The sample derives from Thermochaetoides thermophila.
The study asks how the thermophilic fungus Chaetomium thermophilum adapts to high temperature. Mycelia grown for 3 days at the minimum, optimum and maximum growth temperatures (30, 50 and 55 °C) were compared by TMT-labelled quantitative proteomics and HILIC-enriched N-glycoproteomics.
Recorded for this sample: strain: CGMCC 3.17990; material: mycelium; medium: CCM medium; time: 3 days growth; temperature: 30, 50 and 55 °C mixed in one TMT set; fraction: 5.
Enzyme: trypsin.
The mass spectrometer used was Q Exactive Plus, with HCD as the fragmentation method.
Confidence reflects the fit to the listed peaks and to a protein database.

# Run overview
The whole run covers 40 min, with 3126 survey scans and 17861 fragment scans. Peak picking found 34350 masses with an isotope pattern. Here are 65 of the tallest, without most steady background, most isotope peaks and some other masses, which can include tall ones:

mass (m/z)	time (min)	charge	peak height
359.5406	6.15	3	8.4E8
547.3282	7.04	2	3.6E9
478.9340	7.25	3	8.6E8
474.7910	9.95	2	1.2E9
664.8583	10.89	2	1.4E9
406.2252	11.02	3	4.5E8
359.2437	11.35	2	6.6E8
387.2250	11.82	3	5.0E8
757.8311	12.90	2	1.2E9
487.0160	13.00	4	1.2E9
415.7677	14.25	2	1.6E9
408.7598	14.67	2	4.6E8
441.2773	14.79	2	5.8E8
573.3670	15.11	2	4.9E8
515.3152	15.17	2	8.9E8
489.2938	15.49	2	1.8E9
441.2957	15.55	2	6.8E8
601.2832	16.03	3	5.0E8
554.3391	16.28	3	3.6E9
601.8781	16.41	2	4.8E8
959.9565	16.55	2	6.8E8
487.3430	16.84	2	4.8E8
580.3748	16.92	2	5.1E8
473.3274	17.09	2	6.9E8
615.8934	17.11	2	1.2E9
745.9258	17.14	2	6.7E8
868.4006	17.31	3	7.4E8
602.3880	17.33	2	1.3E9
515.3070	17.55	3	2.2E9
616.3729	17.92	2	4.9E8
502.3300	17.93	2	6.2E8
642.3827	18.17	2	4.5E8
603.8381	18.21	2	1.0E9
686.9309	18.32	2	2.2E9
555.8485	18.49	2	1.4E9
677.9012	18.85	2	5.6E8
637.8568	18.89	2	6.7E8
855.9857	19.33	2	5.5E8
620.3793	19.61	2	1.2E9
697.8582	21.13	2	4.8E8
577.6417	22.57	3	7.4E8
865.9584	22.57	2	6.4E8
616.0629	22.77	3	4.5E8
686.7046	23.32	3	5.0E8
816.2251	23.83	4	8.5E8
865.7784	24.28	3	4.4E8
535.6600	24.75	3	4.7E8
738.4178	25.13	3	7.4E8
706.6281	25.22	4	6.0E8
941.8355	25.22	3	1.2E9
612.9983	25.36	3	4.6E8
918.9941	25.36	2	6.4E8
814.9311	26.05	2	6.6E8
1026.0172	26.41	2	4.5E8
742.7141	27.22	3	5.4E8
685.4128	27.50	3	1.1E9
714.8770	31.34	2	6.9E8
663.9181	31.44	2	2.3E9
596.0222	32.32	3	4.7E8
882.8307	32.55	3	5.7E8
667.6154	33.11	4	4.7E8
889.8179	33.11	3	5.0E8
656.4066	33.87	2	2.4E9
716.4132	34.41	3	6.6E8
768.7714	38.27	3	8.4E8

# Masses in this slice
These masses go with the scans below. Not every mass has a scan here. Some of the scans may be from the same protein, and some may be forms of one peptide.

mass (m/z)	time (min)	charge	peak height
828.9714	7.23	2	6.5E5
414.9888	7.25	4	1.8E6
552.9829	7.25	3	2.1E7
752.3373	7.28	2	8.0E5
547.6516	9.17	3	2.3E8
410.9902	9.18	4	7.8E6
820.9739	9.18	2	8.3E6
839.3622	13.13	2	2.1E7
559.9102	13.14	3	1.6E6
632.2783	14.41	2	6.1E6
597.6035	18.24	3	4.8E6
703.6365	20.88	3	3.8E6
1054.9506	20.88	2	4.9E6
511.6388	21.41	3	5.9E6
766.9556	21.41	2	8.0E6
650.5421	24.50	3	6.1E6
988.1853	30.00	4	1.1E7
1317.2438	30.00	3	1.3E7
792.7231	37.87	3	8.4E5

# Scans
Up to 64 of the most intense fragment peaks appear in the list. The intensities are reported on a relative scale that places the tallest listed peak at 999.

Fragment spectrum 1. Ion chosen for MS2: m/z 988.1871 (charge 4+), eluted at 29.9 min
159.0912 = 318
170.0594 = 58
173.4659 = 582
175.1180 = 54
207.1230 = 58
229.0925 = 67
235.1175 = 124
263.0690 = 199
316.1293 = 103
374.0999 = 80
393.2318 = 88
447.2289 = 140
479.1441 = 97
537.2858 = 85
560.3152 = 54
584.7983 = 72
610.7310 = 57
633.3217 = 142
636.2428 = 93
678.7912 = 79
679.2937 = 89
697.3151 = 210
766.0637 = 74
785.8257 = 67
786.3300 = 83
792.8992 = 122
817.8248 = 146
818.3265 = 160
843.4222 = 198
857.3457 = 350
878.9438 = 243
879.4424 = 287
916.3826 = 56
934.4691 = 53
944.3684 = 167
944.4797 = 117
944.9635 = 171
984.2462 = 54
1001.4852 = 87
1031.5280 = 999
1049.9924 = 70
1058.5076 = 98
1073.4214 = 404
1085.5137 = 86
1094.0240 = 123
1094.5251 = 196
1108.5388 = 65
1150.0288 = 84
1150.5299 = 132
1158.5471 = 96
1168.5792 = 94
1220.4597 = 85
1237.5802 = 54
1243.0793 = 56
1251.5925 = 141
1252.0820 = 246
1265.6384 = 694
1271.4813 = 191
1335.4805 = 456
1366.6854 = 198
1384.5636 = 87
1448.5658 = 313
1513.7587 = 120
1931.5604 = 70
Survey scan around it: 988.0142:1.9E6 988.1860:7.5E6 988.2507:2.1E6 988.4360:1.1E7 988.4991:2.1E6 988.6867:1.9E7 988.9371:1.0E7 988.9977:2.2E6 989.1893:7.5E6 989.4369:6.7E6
Ranking:
1) (+229.16)-YGSC(+57.02)C(+57.02)SEM(+15.99)DIWEANNMATAFTPHPC(+57.02)TIIGQSR (prob. 0.99)
From: Glucanase (CTHT_0031000, G0S477, Chaetomium thermophilum)
Peak assignments: 159.0912: Imm-W | 175.1180: y1 | 207.1230: internal PH-CO | 229.0925: internal NN | 235.1175: internal PH | 263.0690: internal M(+15.99)D | 316.1293: internal WE | 393.2318: b1 | 447.2289: y4 | 479.1441: internal SEM(+15.99)D | 537.2858: b3 | 560.3152: y5 | 584.7983: y10 2+ | 633.3217: y11 2+ | 697.3151: b4 | 792.8992: y14 2+ | 843.4222: y15 2+ | 857.3457: b5 | 878.9438: y16 2+ | 879.4424: y16 2+ isotope | 916.3826: a6 | 934.4691: y8 | 944.3684: b6 | 1001.4852: y18 2+ | 1031.5280: y9 | 1049.9924: y19-NH3 2+ | 1058.5076: y19 2+ | 1073.4214: b7 | 1085.5137: y20-NH3 2+ | 1094.0240: y20 2+ | 1094.5251: y20 2+ isotope | 1150.0288: y21-NH3 2+ | 1150.5299: y21-NH3 2+ isotope | 1158.5471: y21 2+ | 1168.5792: y10 | 1220.4597: b8 | 1243.0793: y22-NH3 2+ | 1251.5925: y22 2+ | 1265.6384: y11 | 1271.4813: b9-CH4SO | 1335.4805: b9 | 1366.6854: y12 | 1384.5636: b10-CH4SO | 1448.5658: b10 | 1513.7587: y13

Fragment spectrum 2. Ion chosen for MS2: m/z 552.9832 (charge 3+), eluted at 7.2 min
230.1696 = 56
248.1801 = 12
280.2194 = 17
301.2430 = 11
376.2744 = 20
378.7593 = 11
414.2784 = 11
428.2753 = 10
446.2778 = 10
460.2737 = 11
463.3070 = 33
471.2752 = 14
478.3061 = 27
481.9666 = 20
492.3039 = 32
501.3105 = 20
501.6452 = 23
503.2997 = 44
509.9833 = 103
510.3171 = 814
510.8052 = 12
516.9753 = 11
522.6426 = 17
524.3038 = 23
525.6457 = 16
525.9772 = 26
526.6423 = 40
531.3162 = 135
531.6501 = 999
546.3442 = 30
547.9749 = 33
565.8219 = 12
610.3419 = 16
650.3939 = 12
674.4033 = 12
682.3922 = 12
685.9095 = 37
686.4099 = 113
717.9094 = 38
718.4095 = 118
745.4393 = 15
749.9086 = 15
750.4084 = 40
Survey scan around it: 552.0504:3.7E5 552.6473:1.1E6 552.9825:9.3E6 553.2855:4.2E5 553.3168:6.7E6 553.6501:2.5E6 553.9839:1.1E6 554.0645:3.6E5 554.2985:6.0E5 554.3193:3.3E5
Ranking:
1) (+229.16)-K(+229.16)GGM(+15.99)AQM(+15.99)SK(+229.16) (prob. 0.90)
From: Glucanase (CTHT_0031000, G0S477, Chaetomium thermophilum)
Peak assignments: 230.1696: intact tag | 376.2744: y1 | 446.2778: y2-NH3 | 460.2737: b5 2+ | 463.3070: y2 | 524.3038: b6 2+ | 531.6501: precursor-CH4SO 3+ | 546.3442: y3-CH4SO | 610.3419: y3 | 674.4033: y4-CH4SO | 745.4393: y5-CH4SO

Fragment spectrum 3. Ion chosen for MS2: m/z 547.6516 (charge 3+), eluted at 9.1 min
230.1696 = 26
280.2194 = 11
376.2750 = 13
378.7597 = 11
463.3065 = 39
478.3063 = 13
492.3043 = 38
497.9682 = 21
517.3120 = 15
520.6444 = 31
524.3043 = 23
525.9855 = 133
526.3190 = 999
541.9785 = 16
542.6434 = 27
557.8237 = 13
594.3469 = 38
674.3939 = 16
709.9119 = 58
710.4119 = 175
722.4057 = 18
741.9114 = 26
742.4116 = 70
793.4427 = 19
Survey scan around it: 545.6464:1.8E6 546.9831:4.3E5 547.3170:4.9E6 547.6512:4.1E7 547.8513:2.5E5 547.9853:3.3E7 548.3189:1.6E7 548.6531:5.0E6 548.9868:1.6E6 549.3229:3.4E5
Against scan 2, the neutral mass is about 15.99 Da lighter. The peaks in common include that scan's b6 2+, y1 and y2. Shifted by that mass: that scan's y3 to 594.3469.
Ranking:
1) (+229.16)-K(+229.16)GGM(+15.99)AQMSK(+229.16) (prob. 0.90)
From: Glucanase (CTHT_0031000, G0S477, Chaetomium thermophilum)
Peak assignments: 230.1696: intact tag | 376.2750: y1 | 463.3065: y2 | 524.3043: b6 2+ | 526.3190: precursor-CH4SO 3+ | 541.9785: precursor-NH3 3+ | 594.3469: y3 | 722.4057: y4 | 793.4427: y5

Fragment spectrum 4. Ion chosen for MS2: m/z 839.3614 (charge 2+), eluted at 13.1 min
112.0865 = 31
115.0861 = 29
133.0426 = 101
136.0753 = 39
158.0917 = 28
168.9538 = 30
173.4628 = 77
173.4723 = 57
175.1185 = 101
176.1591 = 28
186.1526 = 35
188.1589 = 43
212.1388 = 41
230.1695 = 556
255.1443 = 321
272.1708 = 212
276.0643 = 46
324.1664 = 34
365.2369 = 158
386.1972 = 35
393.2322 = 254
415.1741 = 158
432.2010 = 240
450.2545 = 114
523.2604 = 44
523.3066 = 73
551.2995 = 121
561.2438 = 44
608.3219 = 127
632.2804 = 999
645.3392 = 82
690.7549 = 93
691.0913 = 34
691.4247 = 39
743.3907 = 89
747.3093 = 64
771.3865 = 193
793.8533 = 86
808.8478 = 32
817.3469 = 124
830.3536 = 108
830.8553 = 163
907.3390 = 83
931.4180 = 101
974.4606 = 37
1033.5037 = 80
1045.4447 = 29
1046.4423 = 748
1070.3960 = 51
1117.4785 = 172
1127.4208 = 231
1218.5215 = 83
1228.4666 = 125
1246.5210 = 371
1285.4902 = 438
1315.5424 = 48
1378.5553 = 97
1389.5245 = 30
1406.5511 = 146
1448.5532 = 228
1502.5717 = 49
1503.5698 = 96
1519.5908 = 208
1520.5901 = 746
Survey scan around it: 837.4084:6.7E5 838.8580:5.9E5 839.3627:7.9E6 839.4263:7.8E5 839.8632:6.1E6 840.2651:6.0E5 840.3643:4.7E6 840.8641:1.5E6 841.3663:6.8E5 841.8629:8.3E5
Ranking:
1) (+229.16)-YGTGYC(+57.02)DAQ(+0.98)C(+57.02)PR (prob. 0.99)
From: Glucanase (CTHT_0031000, G0S477, Chaetomium thermophilum)
Peak assignments: 112.0865: Imm-R-NH3 | 133.0426: Imm-C(cam) | 136.0753: Imm-Y | 158.0917: y1-NH3 | 175.1185: y1 | 230.1695: intact tag | 255.1443: y2-NH3 | 272.1708: y2 | 276.0643: internal C(+57.02)D | 365.2369: a1 | 393.2322: b1 | 415.1741: y3-NH3 | 432.2010: y3 | 450.2545: b2 | 523.3066: a3 | 551.2995: b3 | 561.2438: y4 | 608.3219: b4 | 632.2804: y5 | 743.3907: a5 | 747.3093: y6 | 771.3865: b5 | 830.3536: precursor-H2O 2+ | 830.8553: precursor-NH3 2+ | 907.3390: y7 | 931.4180: b6 | 1046.4423: b7 | 1070.3960: y8 | 1117.4785: b8 | 1127.4208: y9 | 1218.5215: a9 | 1228.4666: y10 | 1246.5210: b9 | 1285.4902: y11 | 1378.5553: a10 | 1389.5245: b10-NH3 | 1406.5511: b10

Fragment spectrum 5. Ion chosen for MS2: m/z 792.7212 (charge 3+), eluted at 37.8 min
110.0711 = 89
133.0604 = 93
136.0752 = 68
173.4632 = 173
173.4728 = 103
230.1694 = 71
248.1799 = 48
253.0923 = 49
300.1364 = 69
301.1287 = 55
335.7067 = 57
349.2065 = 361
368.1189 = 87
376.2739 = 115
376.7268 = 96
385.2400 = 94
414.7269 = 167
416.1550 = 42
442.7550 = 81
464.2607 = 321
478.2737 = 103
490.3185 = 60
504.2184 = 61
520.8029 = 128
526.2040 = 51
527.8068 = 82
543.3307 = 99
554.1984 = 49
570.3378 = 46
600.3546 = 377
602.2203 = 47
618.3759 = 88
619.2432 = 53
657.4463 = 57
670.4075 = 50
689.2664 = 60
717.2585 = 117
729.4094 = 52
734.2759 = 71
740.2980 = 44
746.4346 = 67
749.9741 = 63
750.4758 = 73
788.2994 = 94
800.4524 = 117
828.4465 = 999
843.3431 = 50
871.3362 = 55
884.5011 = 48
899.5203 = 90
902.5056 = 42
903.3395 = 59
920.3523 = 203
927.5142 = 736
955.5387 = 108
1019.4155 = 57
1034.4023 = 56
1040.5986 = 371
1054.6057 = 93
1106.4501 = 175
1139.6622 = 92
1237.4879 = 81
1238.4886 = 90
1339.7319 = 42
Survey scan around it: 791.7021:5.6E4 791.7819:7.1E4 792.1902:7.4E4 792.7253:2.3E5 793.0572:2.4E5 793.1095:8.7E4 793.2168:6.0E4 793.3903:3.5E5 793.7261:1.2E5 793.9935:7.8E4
Ranking:
1) (+229.16)-ALEGPMVLVMSVWDDHYAN (prob. 0.99)
From: Glucanase (CTHT_0031000, G0S477, Chaetomium thermophilum)
Peak assignments: 110.0711: Imm-H | 133.0604: y1 | 136.0752: Imm-Y | 230.1694: intact tag | 253.0923: internal DH | 301.1287: internal HY | 368.1189: internal DDH | 416.1550: internal DHY | 504.2184: y4 | 543.3307: b3 | 554.1984: internal WDDH | 600.3546: b4 | 602.2203: y5-NH3 | 619.2432: y5 | 734.2759: y6 | 800.4524: a6 | 828.4465: b6 | 899.5203: a7 | 920.3523: y7 | 927.5142: b7 | 1019.4155: y8 | 1040.5986: b8 | 1106.4501: y9 | 1139.6622: b9 | 1237.4879: y10 | 1238.4886: y10 isotope | 1339.7319: b11-H2O

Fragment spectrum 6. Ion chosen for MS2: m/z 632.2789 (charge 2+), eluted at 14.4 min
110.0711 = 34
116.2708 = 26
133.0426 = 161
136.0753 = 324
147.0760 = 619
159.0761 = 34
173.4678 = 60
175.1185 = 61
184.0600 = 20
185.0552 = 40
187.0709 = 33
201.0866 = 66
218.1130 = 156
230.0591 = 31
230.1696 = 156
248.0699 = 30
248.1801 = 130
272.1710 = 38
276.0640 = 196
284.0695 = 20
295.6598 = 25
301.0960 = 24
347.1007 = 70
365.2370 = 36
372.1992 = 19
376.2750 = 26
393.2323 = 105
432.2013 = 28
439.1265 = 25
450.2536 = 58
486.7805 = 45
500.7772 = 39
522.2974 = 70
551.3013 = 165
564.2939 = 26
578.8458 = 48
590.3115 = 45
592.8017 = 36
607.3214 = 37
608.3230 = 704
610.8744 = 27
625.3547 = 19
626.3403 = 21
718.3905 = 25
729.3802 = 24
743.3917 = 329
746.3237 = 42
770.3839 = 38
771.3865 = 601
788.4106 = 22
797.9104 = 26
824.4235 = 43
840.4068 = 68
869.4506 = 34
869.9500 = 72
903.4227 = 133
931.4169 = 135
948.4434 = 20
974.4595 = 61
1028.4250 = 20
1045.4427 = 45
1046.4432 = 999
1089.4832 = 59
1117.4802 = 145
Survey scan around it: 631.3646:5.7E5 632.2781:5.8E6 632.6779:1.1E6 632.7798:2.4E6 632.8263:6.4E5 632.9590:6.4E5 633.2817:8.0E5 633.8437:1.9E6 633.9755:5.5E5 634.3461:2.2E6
Compared with scan 4, the neutral mass is about 414.16 Da lighter. Shared peaks include that scan's b1, b2, b3, b4, b5, b6, b7 and b8. Moved by the same mass: that scan's y4 to 147.0760 (y1 here), y5 to 218.1130 (y2 here).
Ranking:
1) (+229.16)-YGTGYC(+57.02)DAQ (prob. 0.99)
From: Glucanase (CTHT_0031000, G0S477, Chaetomium thermophilum)
Peak assignments: 133.0426: Imm-C(cam) | 136.0753: Imm-Y | 147.0760: y1 | 159.0761: internal GT | 187.0709: internal DA | 201.0866: y2-NH3 | 218.1130: y2 | 230.1696: intact tag | 248.0699: internal C(+57.02)D-CO | 276.0640: internal C(+57.02)D | 347.1007: internal C(+57.02)DA | 365.2370: a1 | 393.2323: b1 | 439.1265: internal YC(+57.02)D | 450.2536: b2 | 551.3013: b3 | 590.3115: b4-H2O | 608.3230: b4 | 743.3917: a5 | 771.3865: b5 | 903.4227: a6 | 931.4169: b6 | 1028.4250: b7-H2O | 1046.4432: b7 | 1089.4832: a8 | 1117.4802: b8

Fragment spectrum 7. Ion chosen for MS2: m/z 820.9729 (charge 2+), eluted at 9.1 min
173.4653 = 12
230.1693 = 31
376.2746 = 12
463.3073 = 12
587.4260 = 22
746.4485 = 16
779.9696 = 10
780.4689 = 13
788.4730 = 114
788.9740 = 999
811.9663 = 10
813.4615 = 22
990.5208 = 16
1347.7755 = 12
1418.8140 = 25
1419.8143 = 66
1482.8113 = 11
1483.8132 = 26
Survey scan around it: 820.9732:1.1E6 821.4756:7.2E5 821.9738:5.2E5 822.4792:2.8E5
Ranking:
1) (+229.16)-K(+229.16)GGMAQM(+15.99)SK(+229.16) (prob. 0.50)
2) (+229.16)-K(+229.16)GGM(+15.99)AQMSK(+229.16) (prob. 0.40)
The doubt is over which residue is modified.
From: Glucanase (CTHT_0031000, G0S477, Chaetomium thermophilum)
Peak assignments, assuming the first: 230.1693: intact tag | 376.2746: y1 | 463.3073: y2 | 587.4260: b1 | 788.9740: precursor-CH4SO 2+ | 811.9663: precursor-H2O 2+ | 990.5208: y8-CH4SO

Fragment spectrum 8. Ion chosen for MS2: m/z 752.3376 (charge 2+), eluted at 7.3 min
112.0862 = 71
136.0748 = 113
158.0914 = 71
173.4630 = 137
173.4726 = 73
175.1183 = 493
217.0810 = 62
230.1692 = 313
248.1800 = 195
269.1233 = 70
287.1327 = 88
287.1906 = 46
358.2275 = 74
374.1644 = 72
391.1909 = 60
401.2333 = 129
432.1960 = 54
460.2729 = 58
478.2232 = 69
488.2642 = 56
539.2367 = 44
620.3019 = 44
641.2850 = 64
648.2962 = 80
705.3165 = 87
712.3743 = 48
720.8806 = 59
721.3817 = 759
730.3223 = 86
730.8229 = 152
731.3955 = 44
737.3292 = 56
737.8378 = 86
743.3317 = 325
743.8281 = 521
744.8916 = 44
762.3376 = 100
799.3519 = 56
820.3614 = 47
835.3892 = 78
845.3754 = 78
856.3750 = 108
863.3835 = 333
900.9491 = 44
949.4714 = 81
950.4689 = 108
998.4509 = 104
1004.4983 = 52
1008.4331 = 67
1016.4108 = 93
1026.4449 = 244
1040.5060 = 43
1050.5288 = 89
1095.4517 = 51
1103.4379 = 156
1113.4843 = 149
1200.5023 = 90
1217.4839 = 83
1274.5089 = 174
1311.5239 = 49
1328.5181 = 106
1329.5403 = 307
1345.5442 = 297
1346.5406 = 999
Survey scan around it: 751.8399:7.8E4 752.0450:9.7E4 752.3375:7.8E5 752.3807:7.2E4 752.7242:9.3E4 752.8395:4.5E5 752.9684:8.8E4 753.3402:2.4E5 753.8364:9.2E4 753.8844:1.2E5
Ranking:
1) (+229.16)-GNSC(+57.02)GGTYSSER (prob. 0.99)
From: Glucanase (CTHT_0031000, G0S477, Chaetomium thermophilum)
Peak assignments: 112.0862: Imm-R-NH3 | 136.0748: Imm-Y | 158.0914: y1-NH3 | 175.1183: y1 | 217.0810: internal SE | 230.1692: intact tag | 287.1327: y2-NH3 | 287.1906: b1 | 374.1644: y3-NH3 | 391.1909: y3 | 401.2333: b2 | 460.2729: a3 | 478.2232: y4 | 488.2642: b3 | 620.3019: a4 | 641.2850: y5 | 648.2962: b4 | 705.3165: b5 | 743.3317: precursor-H2O 2+ | 743.8281: precursor-NH3 2+ | 762.3376: b6 | 799.3519: y7 | 835.3892: a7 | 845.3754: b7-H2O | 856.3750: y8 | 863.3835: b7 | 998.4509: a8 | 1008.4331: b8-H2O | 1016.4108: y9 | 1026.4449: b8 | 1103.4379: y10 | 1113.4843: b9 | 1200.5023: b10 | 1217.4839: y11 | 1329.5403: b11

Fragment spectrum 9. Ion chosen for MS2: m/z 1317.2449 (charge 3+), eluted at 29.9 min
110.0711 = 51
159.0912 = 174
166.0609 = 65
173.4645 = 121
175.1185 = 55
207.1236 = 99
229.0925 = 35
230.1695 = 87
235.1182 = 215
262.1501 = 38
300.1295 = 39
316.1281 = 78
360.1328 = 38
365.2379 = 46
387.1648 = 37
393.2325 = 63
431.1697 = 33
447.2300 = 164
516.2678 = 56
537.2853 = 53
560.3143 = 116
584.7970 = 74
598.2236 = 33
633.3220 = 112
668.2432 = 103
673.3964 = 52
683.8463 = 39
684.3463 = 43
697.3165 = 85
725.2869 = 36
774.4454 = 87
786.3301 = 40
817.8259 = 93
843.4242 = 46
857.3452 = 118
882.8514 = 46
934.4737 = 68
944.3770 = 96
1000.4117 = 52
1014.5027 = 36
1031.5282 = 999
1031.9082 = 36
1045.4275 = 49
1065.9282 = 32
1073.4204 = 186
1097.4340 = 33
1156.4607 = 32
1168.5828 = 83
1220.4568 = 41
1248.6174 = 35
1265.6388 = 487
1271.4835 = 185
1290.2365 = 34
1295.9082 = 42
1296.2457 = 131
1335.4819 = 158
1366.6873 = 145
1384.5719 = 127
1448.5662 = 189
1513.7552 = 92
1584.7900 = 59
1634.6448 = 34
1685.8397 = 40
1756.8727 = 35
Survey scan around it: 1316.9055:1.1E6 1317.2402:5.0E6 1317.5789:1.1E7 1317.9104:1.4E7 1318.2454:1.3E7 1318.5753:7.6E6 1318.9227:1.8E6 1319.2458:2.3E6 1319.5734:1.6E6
Same neutral mass as scan 1, at another charge and at about the same time. Recurring here: that scan's y9, y10, y10 2+, y11, y11 2+, y12, y13 and y15 2+.
Ranking:
1) (+229.16)-YGSC(+57.02)C(+57.02)SEM(+15.99)DIWEANNMATAFTPHPC(+57.02)TIIGQSR (prob. 0.99)
From: Glucanase (CTHT_0031000, G0S477, Chaetomium thermophilum)
Peak assignments: 110.0711: Imm-H | 159.0912: Imm-W | 175.1185: y1 | 207.1236: internal PH-CO | 229.0925: internal NN | 230.1695: intact tag | 235.1182: internal PH | 262.1501: y2 | 300.1295: internal ANN | 316.1281: internal WE | 360.1328: internal NNM | 365.2379: a1 | 387.1648: internal WEA | 393.2325: b1 | 431.1697: internal ANNM | 447.2300: y4 | 516.2678: y9 2+ | 537.2853: b3 | 560.3143: y5 | 584.7970: y10 2+ | 633.3220: y11 2+ | 673.3964: y6 | 683.8463: y12 2+ | 684.3463: y12 2+ isotope | 697.3165: b4 | 774.4454: y7 | 843.4242: y15 2+ | 857.3452: b5 | 934.4737: y8 | 944.3770: b6 | 1014.5027: y9-NH3 | 1031.5282: y9 | 1045.4275: a7 | 1073.4204: b7 | 1156.4607: b8-CH4SO | 1168.5828: y10 | 1220.4568: b8 | 1248.6174: y11-NH3 | 1265.6388: y11 | 1271.4835: b9-CH4SO | 1295.9082: precursor-CH4SO 3+ | 1296.2457: precursor-CH4SO 3+ isotope | 1335.4819: b9 | 1366.6873: y12 | 1384.5719: b10-CH4SO | 1448.5662: b10 | 1513.7552: y13 | 1584.7900: y14 | 1634.6448: b11 | 1685.8397: y15 | 1756.8727: y16

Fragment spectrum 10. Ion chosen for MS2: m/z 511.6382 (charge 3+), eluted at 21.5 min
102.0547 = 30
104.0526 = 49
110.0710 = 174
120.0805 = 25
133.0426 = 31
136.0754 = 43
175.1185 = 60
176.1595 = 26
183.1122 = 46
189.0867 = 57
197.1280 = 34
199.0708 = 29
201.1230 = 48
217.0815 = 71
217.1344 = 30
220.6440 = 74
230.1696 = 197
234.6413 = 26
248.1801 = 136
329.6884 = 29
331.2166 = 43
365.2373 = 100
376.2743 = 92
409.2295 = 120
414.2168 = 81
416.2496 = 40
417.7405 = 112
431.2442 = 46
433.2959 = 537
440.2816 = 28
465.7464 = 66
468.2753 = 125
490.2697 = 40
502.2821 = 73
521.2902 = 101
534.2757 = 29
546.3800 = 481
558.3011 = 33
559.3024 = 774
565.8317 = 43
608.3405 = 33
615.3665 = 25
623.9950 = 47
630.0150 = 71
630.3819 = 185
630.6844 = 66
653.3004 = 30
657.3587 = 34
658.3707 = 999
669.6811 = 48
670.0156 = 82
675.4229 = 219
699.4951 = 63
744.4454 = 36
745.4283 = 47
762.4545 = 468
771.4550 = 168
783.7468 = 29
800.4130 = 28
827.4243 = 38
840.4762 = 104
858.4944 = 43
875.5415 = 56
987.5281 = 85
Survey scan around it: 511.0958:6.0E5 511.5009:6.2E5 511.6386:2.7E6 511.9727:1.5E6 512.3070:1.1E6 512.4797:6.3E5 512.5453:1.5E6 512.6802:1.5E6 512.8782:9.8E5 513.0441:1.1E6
Ranking: no peptide assigned

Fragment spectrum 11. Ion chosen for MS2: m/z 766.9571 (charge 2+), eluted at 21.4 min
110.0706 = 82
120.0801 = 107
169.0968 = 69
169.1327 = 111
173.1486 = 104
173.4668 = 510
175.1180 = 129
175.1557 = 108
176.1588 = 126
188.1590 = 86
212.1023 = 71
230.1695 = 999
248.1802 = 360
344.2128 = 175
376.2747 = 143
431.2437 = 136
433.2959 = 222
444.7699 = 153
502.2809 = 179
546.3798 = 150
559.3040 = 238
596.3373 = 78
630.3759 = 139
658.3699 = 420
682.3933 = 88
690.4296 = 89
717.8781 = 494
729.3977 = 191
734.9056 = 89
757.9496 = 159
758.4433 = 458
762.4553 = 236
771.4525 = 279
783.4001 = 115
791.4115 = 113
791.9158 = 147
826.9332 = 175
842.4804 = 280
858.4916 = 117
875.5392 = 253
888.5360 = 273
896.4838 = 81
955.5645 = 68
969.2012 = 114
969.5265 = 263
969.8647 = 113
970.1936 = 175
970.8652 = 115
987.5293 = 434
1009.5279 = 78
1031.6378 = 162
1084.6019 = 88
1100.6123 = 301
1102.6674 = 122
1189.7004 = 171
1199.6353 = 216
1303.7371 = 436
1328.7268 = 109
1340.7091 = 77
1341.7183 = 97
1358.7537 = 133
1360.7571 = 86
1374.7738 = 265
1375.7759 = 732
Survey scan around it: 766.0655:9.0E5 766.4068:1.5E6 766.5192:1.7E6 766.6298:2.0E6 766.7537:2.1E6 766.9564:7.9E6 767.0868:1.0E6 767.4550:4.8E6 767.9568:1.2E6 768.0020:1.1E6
Ranking: not identified

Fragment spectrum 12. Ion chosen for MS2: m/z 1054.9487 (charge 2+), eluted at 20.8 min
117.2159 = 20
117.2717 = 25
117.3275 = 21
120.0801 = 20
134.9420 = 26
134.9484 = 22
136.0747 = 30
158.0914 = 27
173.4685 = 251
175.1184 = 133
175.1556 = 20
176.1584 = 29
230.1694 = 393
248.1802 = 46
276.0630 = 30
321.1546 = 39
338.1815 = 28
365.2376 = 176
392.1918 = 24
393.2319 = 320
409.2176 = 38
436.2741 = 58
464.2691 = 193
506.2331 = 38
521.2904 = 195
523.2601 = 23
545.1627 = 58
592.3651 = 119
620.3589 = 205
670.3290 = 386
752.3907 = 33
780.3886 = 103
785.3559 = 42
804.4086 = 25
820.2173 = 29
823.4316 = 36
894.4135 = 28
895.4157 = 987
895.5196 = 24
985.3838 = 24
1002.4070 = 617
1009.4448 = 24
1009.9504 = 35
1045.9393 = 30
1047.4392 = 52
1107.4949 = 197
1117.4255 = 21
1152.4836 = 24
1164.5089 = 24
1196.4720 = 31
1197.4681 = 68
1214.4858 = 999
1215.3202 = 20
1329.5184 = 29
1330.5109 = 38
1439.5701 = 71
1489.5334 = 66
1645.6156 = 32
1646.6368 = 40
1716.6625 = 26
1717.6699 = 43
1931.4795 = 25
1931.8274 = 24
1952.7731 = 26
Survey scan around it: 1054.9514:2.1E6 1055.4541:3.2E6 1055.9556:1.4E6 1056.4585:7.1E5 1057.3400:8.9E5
Ranking:
1) (+229.16)-YAGVC(+57.02)DPDGC(+57.02)DFNAYR (prob. 0.99)
From: Glucanase (CTHT_0031000, G0S477, Chaetomium thermophilum)
Peak assignments: 120.0801: Imm-F | 136.0747: Imm-Y | 158.0914: y1-NH3 | 175.1184: y1 | 230.1694: intact tag | 276.0630: internal C(+57.02)D | 321.1546: y2-NH3 | 338.1815: y2 | 365.2376: a1 | 392.1918: y3-NH3 | 393.2319: b1 | 409.2176: y3 | 436.2741: a2 | 464.2691: b2 | 506.2331: y4-NH3 | 521.2904: b3 | 523.2601: y4 | 545.1627: internal PDGC(+57.02)D | 592.3651: a4 | 620.3589: b4 | 670.3290: y5 | 752.3907: a5 | 780.3886: b5 | 785.3559: y6 | 895.4157: b6 | 985.3838: y8-NH3 | 1002.4070: y8 | 1045.9393: precursor-H2O 2+ | 1107.4949: b8 | 1117.4255: y9 | 1164.5089: b9 | 1196.4720: y10-H2O | 1197.4681: y10-NH3 | 1214.4858: y10 | 1329.5184: y11 | 1330.5109: y11 isotope | 1439.5701: b11 | 1489.5334: y12 | 1716.6625: y15 | 1717.6699: y15 isotope

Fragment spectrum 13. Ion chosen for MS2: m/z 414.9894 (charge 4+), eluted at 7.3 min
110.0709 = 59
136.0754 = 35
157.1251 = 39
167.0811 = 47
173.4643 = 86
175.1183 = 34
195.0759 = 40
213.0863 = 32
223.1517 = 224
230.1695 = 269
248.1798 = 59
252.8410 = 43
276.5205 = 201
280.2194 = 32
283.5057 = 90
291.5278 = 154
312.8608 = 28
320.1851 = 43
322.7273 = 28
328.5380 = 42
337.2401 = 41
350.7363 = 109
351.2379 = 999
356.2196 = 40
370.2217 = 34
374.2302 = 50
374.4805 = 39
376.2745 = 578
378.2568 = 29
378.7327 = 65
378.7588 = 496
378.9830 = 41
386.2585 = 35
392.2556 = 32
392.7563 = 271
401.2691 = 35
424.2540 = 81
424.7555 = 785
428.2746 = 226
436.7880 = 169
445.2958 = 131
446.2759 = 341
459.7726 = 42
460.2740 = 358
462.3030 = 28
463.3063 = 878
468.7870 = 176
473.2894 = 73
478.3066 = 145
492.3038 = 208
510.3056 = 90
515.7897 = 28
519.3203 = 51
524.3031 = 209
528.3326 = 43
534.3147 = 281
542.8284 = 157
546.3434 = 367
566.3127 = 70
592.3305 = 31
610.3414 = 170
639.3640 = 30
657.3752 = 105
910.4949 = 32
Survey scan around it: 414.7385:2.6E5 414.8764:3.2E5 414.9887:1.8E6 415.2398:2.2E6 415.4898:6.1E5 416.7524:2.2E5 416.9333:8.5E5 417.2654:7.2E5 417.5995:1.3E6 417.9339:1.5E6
Same neutral mass as scan 2, in a different charge state and at about the same time. Recurring here: that scan's b5 2+, b6 2+, y1, y2 and y3.
Ranking:
1) (+229.16)-K(+229.16)GGM(+15.99)AQM(+15.99)SK(+229.16) (prob. 0.99)
From: Glucanase (CTHT_0031000, G0S477, Chaetomium thermophilum)
Peak assignments: 223.1517: y2-H2O 2+ | 230.1695: intact tag | 322.7273: b2 2+ | 351.2379: b3 2+ | 376.2745: y1 | 424.7555: b4 2+ | 445.2958: y2-H2O | 446.2759: y2-NH3 | 460.2740: b5 2+ | 463.3063: y2 | 515.7897: b6-NH3 2+ | 524.3031: b6 2+ | 546.3434: y3-CH4SO | 592.3305: y3-H2O | 610.3414: y3

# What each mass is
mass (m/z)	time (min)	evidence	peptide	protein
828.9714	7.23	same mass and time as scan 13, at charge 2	(+229.16)-K(+229.16)GGM(+15.99)AQM(+15.99)SK(+229.16)	Glucanase (G0S477)
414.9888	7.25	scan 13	(+229.16)-K(+229.16)GGM(+15.99)AQM(+15.99)SK(+229.16)	Glucanase (G0S477)
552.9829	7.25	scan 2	(+229.16)-K(+229.16)GGM(+15.99)AQM(+15.99)SK(+229.16)	Glucanase (G0S477)
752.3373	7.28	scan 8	(+229.16)-GNSC(+57.02)GGTYSSER	Glucanase (G0S477)
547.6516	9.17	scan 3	(+229.16)-K(+229.16)GGM(+15.99)AQMSK(+229.16)	Glucanase (G0S477)
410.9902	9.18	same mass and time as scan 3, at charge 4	(+229.16)-K(+229.16)GGM(+15.99)AQMSK(+229.16)	Glucanase (G0S477)
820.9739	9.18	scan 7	(+229.16)-K(+229.16)GGMAQM(+15.99)SK(+229.16) (site uncertain)	Glucanase (G0S477)
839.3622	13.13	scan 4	(+229.16)-YGTGYC(+57.02)DAQ(+0.98)C(+57.02)PR	Glucanase (G0S477)
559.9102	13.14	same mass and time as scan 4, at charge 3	(+229.16)-YGTGYC(+57.02)DAQ(+0.98)C(+57.02)PR	Glucanase (G0S477)
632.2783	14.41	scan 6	(+229.16)-YGTGYC(+57.02)DAQ	Glucanase (G0S477)
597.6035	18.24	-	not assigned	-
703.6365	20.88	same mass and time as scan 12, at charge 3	(+229.16)-YAGVC(+57.02)DPDGC(+57.02)DFNAYR	Glucanase (G0S477)
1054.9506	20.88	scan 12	(+229.16)-YAGVC(+57.02)DPDGC(+57.02)DFNAYR	Glucanase (G0S477)
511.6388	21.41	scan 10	not assigned	-
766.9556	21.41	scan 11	not assigned	-
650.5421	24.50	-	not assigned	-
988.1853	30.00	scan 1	(+229.16)-YGSC(+57.02)C(+57.02)SEM(+15.99)DIWEANNMATAFTPHPC(+57.02)TIIGQSR	Glucanase (G0S477)
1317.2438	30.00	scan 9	(+229.16)-YGSC(+57.02)C(+57.02)SEM(+15.99)DIWEANNMATAFTPHPC(+57.02)TIIGQSR	Glucanase (G0S477)
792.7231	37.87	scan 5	(+229.16)-ALEGPMVLVMSVWDDHYAN	Glucanase (G0S477)

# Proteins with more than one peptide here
- Scans 1, 2, 3, 4, 5, 6, 7, 8, 9, 12 and 13: 7 peptides of Glucanase (CTHT_0031000, G0S477, Chaetomium thermophilum). These scans cover residues 186-197, 225-256, 259-286 and 369-396 of its 530 residues.